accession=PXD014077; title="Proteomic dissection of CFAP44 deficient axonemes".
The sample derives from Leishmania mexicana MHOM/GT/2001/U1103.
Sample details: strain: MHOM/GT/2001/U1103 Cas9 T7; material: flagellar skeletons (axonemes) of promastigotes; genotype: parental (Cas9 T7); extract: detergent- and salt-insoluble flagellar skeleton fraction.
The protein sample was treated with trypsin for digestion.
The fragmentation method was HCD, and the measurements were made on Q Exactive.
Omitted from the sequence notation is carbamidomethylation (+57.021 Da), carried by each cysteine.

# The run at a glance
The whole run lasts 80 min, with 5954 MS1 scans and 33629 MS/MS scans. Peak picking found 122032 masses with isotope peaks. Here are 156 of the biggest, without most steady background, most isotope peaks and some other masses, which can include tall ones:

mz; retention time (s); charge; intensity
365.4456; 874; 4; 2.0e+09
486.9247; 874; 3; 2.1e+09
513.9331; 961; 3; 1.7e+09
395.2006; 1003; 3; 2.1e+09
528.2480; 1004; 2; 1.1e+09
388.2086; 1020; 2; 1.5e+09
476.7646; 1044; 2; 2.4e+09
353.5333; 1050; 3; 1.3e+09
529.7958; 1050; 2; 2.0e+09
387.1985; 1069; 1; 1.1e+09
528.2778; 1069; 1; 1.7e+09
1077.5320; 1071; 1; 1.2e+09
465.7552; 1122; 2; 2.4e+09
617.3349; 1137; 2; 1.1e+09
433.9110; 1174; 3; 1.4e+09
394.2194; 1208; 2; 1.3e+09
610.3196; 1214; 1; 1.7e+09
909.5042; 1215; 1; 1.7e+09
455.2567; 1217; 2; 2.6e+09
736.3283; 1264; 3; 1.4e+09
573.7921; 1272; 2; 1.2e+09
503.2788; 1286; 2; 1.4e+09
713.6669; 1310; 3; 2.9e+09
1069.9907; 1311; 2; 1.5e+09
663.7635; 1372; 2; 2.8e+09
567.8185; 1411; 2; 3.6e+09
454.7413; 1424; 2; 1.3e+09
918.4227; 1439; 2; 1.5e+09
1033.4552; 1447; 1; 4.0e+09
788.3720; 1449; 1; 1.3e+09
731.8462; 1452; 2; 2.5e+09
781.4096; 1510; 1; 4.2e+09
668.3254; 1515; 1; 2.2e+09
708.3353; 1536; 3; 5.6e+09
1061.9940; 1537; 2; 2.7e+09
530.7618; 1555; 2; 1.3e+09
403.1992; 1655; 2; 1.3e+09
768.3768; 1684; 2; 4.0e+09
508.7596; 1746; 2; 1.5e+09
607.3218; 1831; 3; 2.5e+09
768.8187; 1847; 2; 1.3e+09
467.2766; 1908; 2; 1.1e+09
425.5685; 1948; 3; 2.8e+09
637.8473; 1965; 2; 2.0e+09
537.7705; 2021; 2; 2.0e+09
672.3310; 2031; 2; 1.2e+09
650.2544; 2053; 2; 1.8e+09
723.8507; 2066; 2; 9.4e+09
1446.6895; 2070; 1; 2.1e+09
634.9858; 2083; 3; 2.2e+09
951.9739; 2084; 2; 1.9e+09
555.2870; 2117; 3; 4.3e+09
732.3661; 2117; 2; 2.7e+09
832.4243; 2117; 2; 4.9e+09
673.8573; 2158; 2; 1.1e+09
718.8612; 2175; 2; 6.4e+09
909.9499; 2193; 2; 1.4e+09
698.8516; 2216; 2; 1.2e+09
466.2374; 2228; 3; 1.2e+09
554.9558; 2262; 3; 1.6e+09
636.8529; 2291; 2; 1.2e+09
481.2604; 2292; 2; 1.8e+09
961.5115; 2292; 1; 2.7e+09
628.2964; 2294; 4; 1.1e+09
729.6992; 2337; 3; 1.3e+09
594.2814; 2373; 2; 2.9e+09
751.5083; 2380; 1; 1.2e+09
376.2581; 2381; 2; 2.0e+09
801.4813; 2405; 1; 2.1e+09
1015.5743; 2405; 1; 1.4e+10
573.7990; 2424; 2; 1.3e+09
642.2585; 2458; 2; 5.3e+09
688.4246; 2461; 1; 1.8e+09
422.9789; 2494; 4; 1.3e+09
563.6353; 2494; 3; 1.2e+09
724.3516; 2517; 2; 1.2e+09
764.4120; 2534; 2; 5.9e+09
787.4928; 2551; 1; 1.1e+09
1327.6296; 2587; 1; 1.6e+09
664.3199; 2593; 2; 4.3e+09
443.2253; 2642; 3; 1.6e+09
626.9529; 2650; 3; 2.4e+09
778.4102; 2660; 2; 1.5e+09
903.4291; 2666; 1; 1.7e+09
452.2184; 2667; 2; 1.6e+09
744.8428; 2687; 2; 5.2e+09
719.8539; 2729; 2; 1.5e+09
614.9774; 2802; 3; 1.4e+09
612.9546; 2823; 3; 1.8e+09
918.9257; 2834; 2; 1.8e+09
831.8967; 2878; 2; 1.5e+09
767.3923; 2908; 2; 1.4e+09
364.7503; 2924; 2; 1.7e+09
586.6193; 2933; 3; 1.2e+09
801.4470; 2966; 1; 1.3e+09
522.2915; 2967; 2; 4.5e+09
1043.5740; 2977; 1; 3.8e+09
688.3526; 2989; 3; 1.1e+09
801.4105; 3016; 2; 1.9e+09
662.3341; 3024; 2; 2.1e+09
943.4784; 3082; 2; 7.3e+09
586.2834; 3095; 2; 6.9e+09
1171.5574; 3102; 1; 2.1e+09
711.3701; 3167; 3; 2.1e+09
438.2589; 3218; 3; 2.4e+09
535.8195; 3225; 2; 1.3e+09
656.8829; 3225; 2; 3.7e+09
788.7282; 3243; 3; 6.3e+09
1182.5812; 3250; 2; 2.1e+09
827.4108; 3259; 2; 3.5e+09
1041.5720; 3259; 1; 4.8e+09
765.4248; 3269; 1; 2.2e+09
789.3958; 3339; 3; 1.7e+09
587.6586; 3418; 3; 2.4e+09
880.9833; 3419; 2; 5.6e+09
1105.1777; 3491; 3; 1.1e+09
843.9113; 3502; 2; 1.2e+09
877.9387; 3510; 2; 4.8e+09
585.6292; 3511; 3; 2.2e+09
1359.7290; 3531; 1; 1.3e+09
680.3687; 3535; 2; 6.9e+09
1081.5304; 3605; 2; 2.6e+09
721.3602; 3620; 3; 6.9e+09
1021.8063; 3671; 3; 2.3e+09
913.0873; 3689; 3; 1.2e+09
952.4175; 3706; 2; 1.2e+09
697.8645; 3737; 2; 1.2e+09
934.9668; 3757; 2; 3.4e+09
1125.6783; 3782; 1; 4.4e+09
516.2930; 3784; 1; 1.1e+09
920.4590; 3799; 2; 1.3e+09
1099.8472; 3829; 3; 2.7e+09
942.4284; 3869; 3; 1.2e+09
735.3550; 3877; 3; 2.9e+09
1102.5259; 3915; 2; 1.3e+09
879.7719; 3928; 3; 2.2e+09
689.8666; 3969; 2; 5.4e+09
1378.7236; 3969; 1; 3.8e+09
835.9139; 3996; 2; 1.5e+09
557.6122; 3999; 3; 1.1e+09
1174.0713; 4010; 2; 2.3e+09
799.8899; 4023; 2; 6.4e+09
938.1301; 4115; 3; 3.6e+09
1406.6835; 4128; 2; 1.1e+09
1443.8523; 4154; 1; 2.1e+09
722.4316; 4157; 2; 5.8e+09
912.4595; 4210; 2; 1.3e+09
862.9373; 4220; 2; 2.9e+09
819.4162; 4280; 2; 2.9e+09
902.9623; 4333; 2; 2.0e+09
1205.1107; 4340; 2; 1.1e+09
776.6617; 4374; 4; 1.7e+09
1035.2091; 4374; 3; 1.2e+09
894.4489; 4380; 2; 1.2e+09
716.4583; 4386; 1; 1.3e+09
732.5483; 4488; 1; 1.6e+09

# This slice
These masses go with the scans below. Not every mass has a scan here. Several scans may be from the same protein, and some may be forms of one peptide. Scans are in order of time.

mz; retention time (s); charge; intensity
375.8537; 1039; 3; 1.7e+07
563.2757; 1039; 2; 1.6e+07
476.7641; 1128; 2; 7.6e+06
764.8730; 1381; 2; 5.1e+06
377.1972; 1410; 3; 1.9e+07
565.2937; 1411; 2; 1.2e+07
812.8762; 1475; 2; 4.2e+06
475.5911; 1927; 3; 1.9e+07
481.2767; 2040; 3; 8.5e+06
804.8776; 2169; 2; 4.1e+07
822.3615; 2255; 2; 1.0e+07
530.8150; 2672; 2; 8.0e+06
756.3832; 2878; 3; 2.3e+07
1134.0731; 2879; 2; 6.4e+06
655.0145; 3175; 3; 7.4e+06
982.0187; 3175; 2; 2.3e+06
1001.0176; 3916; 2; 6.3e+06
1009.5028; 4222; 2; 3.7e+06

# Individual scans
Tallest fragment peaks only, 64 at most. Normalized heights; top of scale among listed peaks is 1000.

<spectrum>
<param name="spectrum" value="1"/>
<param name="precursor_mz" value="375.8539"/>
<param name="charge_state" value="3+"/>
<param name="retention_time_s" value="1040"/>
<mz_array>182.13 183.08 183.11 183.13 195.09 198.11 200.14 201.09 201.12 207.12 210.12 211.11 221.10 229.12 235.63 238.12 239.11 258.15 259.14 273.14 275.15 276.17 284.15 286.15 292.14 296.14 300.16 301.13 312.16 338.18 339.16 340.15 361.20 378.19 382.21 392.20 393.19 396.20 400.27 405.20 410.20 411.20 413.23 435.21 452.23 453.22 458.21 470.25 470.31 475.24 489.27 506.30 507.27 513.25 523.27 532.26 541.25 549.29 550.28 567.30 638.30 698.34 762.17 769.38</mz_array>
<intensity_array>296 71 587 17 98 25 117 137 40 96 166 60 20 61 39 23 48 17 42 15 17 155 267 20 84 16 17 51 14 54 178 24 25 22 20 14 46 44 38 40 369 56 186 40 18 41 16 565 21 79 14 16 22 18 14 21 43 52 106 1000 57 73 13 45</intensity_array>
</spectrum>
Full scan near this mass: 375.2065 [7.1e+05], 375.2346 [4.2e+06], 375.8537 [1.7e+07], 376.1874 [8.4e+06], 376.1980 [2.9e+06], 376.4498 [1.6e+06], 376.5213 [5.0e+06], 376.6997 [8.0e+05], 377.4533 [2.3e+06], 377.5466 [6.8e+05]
Annotation:
y2 276.17
y3 413.23
y3 2+ 207.12
y4 470.25
y4 2+ 235.63
y5 567.30
y5 2+ 284.15
y6 698.34
y7 769.38
y2-NH3 259.14
y3-NH3 396.20
y3-H2O 2+ 198.11
y4-H2O 452.23
y4-NH3 453.22
y5-H2O 549.29
y5-NH3 550.28
y5-H2O 2+ 275.15
b2-H2O 210.12
b2-NH3 211.11
b3-H2O 339.16
b4-H2O 410.20
b5-H2O 541.25
b6-H2O 638.30
a2 200.14
internal-EA-H2O 183.08
internal-GH 195.09
internal-EA 201.09
internal-VE-CO 201.12
internal-HT-H2O 221.10
internal-VE 229.12
internal-HT 239.11
internal-PGH 292.14
internal-GHT 296.14
internal-VEA 300.16
internal-PGHT 393.19
Best match: QVEAMPGHTR [high]

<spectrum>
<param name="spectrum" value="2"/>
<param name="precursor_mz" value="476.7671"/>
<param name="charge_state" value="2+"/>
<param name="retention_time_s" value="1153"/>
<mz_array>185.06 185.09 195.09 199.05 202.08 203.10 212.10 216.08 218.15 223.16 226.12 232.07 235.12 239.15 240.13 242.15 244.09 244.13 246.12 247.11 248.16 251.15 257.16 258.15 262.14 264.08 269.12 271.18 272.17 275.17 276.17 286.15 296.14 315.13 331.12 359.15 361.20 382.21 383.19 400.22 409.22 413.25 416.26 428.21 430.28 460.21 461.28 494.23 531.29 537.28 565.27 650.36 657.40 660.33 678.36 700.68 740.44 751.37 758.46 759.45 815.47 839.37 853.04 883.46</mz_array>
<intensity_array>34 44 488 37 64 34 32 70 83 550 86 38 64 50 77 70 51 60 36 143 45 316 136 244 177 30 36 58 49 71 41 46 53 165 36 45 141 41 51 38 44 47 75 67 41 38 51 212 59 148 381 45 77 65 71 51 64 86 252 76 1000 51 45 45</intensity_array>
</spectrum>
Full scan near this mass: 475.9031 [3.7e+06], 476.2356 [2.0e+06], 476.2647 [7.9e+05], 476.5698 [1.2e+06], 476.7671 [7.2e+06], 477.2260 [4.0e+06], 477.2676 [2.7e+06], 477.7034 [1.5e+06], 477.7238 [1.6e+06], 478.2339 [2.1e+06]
Annotation:
y3 416.26
y5 657.40
y6 758.46
y7 815.47
b2 195.09
b3 296.14
b4 409.22
b5 537.28
y2-NH3 271.18
y6-H2O 740.44
internal-GTLQ 400.22
Best match: HGTLQQLR [fairly high]

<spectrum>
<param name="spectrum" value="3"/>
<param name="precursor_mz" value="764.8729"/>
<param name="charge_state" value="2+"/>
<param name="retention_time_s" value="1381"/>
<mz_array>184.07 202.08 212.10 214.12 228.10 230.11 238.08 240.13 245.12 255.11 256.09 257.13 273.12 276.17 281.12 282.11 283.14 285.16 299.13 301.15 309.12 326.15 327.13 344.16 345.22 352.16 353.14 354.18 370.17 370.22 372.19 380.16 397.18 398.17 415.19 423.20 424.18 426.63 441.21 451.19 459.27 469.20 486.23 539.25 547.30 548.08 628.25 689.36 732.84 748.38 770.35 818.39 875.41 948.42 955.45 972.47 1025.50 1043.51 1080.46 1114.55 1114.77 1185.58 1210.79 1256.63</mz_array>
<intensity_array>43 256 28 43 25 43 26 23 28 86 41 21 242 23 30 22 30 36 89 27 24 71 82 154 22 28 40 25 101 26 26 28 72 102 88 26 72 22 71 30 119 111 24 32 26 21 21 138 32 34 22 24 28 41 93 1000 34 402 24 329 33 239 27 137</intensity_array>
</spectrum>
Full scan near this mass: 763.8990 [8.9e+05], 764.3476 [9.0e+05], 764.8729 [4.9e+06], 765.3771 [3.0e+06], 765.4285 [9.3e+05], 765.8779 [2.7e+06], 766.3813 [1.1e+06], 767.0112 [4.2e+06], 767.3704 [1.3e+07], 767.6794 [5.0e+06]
Annotation:
y3 345.22
y4 459.27
y6 689.36
y7 818.39
y8 875.41
y9 972.47
y10 1043.51
y11 1114.55
y12 1185.58
y13 1256.63
b2 202.08
b3 273.12
b4 344.16
b5 415.19
b6 486.23
y9-NH3 955.45
y10-H2O 1025.50
b2-H2O 184.07
b3-H2O 255.11
b3-NH3 256.09
b4-H2O 326.15
b4-NH3 327.13
b5-H2O 397.18
b5-NH3 398.17
b6-NH3 469.20
b7-H2O 539.25
a3 245.12
internal-SAA-H2O 212.10
internal-AAA 214.12
internal-SAA 230.11
internal-AAP 240.13
internal-NGL 285.16
internal-SAAA 301.15
internal-PGETEN 628.25
Best match: NSAAAAAPGETENGLR [high]

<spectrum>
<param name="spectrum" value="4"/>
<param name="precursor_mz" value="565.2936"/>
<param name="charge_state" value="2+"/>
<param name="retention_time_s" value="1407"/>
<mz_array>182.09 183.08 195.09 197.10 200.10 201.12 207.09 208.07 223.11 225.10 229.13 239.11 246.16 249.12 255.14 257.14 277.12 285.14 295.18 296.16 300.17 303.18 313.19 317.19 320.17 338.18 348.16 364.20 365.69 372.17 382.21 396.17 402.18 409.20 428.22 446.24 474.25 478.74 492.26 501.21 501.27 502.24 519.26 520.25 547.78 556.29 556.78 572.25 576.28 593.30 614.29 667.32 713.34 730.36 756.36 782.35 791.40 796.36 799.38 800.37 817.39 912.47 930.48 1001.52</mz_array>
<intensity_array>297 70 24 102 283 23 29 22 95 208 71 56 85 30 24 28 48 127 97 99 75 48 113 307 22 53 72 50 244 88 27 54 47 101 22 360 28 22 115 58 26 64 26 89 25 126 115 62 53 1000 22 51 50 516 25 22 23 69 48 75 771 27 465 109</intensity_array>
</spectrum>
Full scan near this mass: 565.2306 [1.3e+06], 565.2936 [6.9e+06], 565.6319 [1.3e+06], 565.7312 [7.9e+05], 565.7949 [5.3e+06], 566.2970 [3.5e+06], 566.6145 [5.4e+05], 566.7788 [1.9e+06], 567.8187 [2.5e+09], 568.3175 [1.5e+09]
Annotation:
y2 246.16
y3 317.19
y4 446.24
y5 593.30
y6 730.36
y6 2+ 365.69
y7 817.39
y7 2+ 409.20
y8 930.48
y9 1001.52
b2 200.10
b3 313.19
y2-NH3 229.13
y3-NH3 300.17
y4-H2O 428.22
y5-NH3 576.28
y6-NH3 713.34
y7-H2O 799.38
y7-NH3 800.37
y8-H2O 912.47
y9-H2O 2+ 492.26
b2-H2O 182.09
b2-NH3 183.08
b3-H2O 295.18
b3-NH3 296.16
b4-H2O 382.21
b5-H2O 519.26
b5-NH3 520.25
b6-NH3 667.32
b7-NH3 796.36
prec-H2O 2+ 556.29
prec-NH3 2+ 556.78
internal-SH-CO 197.10
internal-LS 201.12
internal-SH-H2O 207.09
internal-SH 225.10
internal-FE-CO 249.12
internal-HF-CO 257.14
internal-FE 277.12
internal-HF 285.14
internal-LSH-H2O 320.17
internal-LSH 338.18
internal-FEA 348.16
internal-SHF 372.17
internal-SHFE 501.21
Best match: QALSHFEAAR [high]

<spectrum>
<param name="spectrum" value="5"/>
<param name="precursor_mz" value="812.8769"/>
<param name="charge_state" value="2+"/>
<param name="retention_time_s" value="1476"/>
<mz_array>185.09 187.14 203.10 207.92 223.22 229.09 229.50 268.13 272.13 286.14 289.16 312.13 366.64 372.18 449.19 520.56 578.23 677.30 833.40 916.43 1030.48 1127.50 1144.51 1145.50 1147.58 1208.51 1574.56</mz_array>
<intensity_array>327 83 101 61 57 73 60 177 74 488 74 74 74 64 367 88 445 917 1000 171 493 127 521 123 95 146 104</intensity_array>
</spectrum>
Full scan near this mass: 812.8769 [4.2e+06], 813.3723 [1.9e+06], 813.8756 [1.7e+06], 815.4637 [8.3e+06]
Annotation:
y2 289.16
y3 449.19
y4 578.23
y5 677.30
y7 833.40
y10 1208.51
b2 203.10
y2-NH3 272.13
y8-CH4SO 916.43
y10-CH4SO 1144.51
b2-H2O 185.09
b3-H2O 286.14
b10-NH3 1030.48
internal-NN 229.09
Best match: TTTLNNM[Oxidation]GVVECNR [high]

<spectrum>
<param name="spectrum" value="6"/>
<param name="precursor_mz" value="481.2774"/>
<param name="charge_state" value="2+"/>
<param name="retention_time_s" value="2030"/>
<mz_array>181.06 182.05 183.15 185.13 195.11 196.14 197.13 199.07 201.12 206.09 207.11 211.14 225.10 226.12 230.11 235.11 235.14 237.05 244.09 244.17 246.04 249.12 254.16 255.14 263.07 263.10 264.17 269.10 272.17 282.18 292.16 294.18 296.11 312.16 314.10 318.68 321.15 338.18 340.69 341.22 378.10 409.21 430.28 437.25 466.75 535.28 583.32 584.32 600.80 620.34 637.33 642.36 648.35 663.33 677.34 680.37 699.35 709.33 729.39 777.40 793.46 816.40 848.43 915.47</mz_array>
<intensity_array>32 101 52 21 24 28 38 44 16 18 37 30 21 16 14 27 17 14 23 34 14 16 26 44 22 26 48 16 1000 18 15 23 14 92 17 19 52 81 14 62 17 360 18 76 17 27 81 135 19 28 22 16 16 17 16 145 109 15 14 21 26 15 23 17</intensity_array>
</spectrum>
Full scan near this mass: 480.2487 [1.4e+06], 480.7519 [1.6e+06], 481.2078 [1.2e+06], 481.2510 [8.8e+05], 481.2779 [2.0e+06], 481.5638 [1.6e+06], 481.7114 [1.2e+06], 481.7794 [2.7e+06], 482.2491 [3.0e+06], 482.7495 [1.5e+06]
Annotation:
y2 272.17
y5 583.32
y5 2+ 292.16
y6 680.37
y6 2+ 340.69
y7 793.46
b3 282.18
y2-H2O 254.16
y2-NH3 255.14
b3-H2O 264.17
internal-PL-CO 183.15
internal-PP 195.11
internal-PV 197.13
internal-PL 211.14
internal-PPV 294.18
internal-PVD 312.16
internal-PPVD 409.21
Best match: APLPPVDPR [high]

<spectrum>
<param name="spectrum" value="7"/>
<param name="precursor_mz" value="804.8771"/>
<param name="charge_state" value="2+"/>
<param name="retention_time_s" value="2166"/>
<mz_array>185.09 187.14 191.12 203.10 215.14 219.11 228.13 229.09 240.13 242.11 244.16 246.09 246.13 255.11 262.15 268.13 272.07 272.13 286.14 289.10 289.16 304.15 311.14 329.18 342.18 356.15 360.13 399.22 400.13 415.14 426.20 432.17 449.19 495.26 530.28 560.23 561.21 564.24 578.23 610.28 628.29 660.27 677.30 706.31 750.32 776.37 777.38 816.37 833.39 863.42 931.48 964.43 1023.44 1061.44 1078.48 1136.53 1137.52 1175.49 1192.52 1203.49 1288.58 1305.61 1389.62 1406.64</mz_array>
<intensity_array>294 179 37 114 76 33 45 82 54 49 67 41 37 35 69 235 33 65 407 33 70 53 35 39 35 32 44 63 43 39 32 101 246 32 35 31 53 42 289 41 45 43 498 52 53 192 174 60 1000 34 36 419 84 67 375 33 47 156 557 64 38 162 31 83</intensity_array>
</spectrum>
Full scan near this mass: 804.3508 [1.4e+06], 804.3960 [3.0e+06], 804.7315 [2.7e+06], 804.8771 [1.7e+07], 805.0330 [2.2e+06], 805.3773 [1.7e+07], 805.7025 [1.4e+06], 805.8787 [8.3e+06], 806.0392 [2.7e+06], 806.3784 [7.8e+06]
Against scan 5, the neutral mass is about 16.00 Da lighter. Shared peaks include scan 5's b2, y2, y3, y4 and y5. Moved by the same mass: scan 5's y10 to 1192.52.
Annotation:
y2 289.16
y3 449.19
y4 578.23
y5 677.30
y8 964.43
y9 1078.48
y10 1192.52
y11 1305.61
y12 1406.64
b2 203.10
b3 304.15
y2-NH3 272.13
y3-NH3 432.17
y4-H2O 560.23
y4-NH3 561.21
y5-NH3 660.27
y10-NH3 1175.49
y11-NH3 1288.58
y12-NH3 1389.62
b2-H2O 185.09
b3-H2O 286.14
b4-H2O 399.22
b6-NH3 628.29
internal-TL-CO 187.14
internal-TL 215.14
internal-LN 228.13
internal-NN 229.09
internal-NM 246.09
internal-TLN 329.18
internal-LNN 342.18
internal-NNM 360.13
Best match: TTTLNNMGVVECNR [high]

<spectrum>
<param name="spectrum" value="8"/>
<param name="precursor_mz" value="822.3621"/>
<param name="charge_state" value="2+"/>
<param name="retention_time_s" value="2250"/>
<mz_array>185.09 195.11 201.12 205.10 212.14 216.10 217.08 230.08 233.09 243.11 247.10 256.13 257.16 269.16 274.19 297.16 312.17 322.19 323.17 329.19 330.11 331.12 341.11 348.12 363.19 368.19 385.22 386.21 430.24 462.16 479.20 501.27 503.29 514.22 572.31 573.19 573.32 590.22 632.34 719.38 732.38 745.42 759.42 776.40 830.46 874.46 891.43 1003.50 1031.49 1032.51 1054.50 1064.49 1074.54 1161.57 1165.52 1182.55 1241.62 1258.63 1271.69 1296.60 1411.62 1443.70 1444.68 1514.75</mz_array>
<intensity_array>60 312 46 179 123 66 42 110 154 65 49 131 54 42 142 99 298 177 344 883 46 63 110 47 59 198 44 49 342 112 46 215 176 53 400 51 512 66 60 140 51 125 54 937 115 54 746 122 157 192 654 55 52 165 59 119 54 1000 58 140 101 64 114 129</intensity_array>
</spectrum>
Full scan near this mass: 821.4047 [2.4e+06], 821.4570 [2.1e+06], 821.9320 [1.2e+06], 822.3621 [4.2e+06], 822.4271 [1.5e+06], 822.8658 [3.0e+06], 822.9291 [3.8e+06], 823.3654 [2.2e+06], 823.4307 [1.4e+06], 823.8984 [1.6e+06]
Annotation:
y3 329.19
y4 430.24
y5 501.27
y6 572.31
y7 719.38
y8 776.40
y9 891.43
y10 1054.50
y11 1182.55
y12 1296.60
y13 1411.62
b2 233.09
b3 348.12
b4 462.16
b5 590.22
y3-NH3 312.17
y11-NH3 1165.52
b3-H2O 330.11
b5-NH3 573.19
a2 205.10
internal-TD 217.08
internal-DN 230.08
internal-NQ 243.11
internal-TPG 256.13
internal-TDN 331.12
Best match: MTDNQYDGFAATPGR [high]

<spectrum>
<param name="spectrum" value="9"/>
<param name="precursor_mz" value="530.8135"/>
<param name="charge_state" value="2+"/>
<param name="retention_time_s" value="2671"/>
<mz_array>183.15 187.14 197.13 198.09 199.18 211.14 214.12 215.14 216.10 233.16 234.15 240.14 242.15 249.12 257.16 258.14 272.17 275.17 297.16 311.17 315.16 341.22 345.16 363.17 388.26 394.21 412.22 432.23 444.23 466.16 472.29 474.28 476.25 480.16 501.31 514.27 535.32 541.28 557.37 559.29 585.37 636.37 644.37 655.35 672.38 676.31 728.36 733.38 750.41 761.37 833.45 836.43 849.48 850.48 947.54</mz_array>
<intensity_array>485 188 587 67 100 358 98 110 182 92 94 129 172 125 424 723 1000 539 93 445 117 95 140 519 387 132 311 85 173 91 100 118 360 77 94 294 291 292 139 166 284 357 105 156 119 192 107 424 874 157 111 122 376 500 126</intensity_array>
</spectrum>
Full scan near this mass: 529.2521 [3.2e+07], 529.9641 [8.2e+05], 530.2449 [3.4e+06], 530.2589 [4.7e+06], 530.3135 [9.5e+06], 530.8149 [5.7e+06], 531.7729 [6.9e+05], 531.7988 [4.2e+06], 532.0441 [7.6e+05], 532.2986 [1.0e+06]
Annotation:
y2 275.17
y3 388.26
y4 535.32
y5 636.37
y6 750.41
y7 849.48
b2 211.14
b6 672.38
y2-H2O 257.16
y2-NH3 258.14
y6-NH3 733.38
b6-NH3 655.35
a2 183.15
a6 644.37
internal-VNT-H2O 297.16
internal-PVN 311.17
internal-VNT 315.16
internal-NTF-H2O 345.16
internal-NTF 363.17
internal-PVNT 412.22
internal-NTFI 476.25
internal-PVNTF 559.29
y7 isotope 850.48
Best match: LPVNTFIQK via the M+1 peak [high]

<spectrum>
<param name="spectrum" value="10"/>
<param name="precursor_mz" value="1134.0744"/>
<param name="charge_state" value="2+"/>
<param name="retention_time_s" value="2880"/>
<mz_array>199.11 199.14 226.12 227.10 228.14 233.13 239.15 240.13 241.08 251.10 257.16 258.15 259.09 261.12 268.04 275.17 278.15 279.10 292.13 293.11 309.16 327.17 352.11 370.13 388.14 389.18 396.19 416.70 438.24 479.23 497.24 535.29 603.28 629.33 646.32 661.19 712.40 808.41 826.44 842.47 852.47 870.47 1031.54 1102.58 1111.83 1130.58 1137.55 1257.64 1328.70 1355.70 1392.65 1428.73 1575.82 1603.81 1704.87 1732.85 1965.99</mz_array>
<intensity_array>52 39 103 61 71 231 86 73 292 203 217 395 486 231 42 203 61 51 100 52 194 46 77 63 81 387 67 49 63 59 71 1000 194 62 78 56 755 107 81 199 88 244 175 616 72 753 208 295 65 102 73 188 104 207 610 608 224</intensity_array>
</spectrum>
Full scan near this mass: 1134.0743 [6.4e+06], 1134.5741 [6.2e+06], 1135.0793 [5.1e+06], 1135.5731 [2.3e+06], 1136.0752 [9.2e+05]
Annotation:
y2 275.17
y3 438.24
y4 535.29
y10 1137.55
b2 199.14
b6 712.40
b8 870.47
b10 1130.58
b13 1355.70
b15 1603.81
b16 1732.85
y2-H2O 257.16
y2-NH3 258.15
y5-H2O 646.32
b8-H2O 852.47
a8 842.47
a15 1575.82
internal-TP 199.11
internal-PGA 226.12
internal-EP 227.10
internal-PY-CO 233.13
internal-PY 261.12
internal-YQ 292.13
internal-PGAT 327.17
internal-PYQ 389.18
internal-PGATFE 603.28
Best match: VVERLDGTPYPGATFEPYQK [fairly high]

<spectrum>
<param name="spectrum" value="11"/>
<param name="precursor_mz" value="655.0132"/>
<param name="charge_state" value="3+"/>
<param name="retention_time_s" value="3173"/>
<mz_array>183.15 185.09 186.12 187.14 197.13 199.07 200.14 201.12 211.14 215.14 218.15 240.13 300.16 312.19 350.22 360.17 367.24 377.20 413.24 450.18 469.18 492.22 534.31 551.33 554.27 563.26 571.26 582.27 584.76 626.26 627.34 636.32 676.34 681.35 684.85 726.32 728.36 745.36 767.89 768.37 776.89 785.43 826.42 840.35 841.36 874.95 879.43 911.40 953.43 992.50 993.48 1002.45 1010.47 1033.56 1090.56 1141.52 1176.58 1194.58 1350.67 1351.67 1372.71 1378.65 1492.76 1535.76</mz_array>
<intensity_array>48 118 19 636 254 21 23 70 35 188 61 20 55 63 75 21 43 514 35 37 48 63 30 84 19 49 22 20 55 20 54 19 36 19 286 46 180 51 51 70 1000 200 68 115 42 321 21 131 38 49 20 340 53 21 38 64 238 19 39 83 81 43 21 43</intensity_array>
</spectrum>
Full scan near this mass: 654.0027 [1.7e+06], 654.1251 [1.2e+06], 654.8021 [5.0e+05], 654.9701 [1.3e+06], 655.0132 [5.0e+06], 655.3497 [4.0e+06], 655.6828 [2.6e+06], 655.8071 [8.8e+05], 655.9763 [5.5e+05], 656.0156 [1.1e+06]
Annotation:
y3 377.20
y4 492.22
y7 745.36
y9 1002.45
y11 2+ 636.32
y12 2+ 684.85
y13 2+ 728.36
y14 2+ 776.89
y15 2+ 826.42
y16 2+ 874.95
b2 215.14
b3 312.19
y3-NH3 360.17
y10-NH3 1141.52
y10-NH3 2+ 571.26
y12-H2O 1350.67
y12-NH3 1351.67
y12-NH3 2+ 676.34
y14-NH3 1535.76
y14-H2O 2+ 767.89
y14-NH3 2+ 768.37
b2-H2O 197.13
a2 187.14
internal-LP-CO 183.15
internal-PS 185.09
internal-LP 211.14
internal-PSPLR 551.33
internal-PCGPVD 626.26
internal-PLRPCG 681.35
Best match: TLPVPSPLRPCGPVDMAR [high]

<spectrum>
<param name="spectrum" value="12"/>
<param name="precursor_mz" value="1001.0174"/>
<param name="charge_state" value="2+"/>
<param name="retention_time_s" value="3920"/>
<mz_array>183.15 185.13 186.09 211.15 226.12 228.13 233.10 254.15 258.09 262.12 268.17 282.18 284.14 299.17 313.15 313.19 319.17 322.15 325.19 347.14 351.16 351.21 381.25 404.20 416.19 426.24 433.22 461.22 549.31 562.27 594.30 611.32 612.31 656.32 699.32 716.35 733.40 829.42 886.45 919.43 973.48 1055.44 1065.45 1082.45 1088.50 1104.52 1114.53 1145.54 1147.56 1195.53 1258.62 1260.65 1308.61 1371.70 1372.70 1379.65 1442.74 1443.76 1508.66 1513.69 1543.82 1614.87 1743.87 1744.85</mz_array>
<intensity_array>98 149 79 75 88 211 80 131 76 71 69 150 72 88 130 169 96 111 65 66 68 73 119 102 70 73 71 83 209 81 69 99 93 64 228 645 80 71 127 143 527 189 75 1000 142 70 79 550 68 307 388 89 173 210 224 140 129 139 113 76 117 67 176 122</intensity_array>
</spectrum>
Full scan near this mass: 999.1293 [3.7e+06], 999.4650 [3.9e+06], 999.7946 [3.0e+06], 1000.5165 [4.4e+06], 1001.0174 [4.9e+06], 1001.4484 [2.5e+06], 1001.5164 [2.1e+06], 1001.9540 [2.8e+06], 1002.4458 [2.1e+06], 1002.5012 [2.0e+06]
Annotation:
y3 319.17
y4 433.22
y6 716.35
y8 886.45
y9 973.48
y10 1088.50
y11 1145.54
y12 1258.62
y13 1371.70
y14 1442.74
b2 228.13
b3 299.17
y4-NH3 416.19
y6-NH3 699.32
internal-GLP 268.17
y13 isotope 1372.70
Best match: LNASATALLGDSGLPWNGSR via the M+1 peak [high]

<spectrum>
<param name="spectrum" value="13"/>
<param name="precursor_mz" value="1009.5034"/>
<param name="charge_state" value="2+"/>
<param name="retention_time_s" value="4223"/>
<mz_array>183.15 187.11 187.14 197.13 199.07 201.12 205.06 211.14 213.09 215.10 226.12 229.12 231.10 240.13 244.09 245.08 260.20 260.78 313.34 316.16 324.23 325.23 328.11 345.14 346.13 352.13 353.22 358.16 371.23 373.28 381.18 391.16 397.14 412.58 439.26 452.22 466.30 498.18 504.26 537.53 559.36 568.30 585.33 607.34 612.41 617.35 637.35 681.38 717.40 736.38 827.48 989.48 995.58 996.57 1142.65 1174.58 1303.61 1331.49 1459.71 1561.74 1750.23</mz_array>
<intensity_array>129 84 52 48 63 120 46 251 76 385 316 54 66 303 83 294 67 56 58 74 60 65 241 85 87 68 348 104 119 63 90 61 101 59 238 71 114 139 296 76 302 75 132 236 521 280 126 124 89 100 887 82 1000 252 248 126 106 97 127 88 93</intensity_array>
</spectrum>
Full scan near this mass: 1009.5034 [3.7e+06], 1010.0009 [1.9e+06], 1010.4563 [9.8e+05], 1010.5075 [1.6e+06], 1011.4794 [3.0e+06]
Annotation:
y2 260.20
y4 504.26
y5 617.35
y7 827.48
y9 995.58
y10 1142.65
b2 215.10
y3-H2O 371.23
a2 187.11
internal-PLL 324.23
internal-DET-H2O 328.11
internal-TQD 345.14
internal-DET 346.13
internal-LDE 358.16
internal-QDF 391.16
internal-PLLD 439.26
internal-PLLDE 568.30
internal-PAPLLD 607.34
internal-PLLDEL 681.38
Best match: VDETSTQDFPAPLLDELK [fairly high]

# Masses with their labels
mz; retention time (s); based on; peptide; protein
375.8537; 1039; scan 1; QVEAMPGHTR; Uncharacterized protein (E9AKS3)
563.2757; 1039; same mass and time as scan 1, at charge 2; QVEAMPGHTR; Uncharacterized protein (E9AKS3)
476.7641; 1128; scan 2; HGTLQQLR; Uncharacterized protein (E9AKS3)
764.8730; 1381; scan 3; NSAAAAAPGETENGLR; Uncharacterized protein (E9B300)
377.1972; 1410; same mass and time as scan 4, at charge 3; QALSHFEAAR; Uncharacterized protein (E9AKS3)
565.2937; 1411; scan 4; QALSHFEAAR; Uncharacterized protein (E9AKS3)
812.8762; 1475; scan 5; TTTLNNM[Oxidation]GVVECNR; Uncharacterized protein (E9AKS3)
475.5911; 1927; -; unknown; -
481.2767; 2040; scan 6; APLPPVDPR; Uncharacterized protein (E9AKS3)
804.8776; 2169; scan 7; TTTLNNMGVVECNR; Uncharacterized protein (E9AKS3)
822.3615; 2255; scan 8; MTDNQYDGFAATPGR; Uncharacterized protein (E9AKS3)
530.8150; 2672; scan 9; LPVNTFIQK via the M+1 peak; Uncharacterized protein (E9B300)
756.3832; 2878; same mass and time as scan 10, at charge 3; VVERLDGTPYPGATFEPYQK; Uncharacterized protein (E9AKS3)
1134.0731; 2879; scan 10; VVERLDGTPYPGATFEPYQK; Uncharacterized protein (E9AKS3)
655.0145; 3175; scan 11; TLPVPSPLRPCGPVDMAR; Uncharacterized protein (E9B300)
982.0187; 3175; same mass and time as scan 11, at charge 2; TLPVPSPLRPCGPVDMAR; Uncharacterized protein (E9B300)
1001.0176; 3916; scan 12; LNASATALLGDSGLPWNGSR via the M+1 peak; Uncharacterized protein (E9AKS3)
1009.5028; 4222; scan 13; VDETSTQDFPAPLLDELK; Uncharacterized protein (E9AKS3)

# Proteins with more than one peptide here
- Scans 1, 2, 4, 5, 6, 7, 8, 10, 12 and 13: 9 peptides of Uncharacterized protein (LMXM_06_0440, E9AKS3). These scans cover residues 200-231, 236-245, 299-318, 432-440, 448-465, 482-501 and 589-603 of its 993 residues.
- Scans 3, 9 and 11: 3 peptides of Uncharacterized protein (LMXM_31_2190, E9B300). These scans cover residues 77-92, 363-380 and 468-476 of its 639 residues.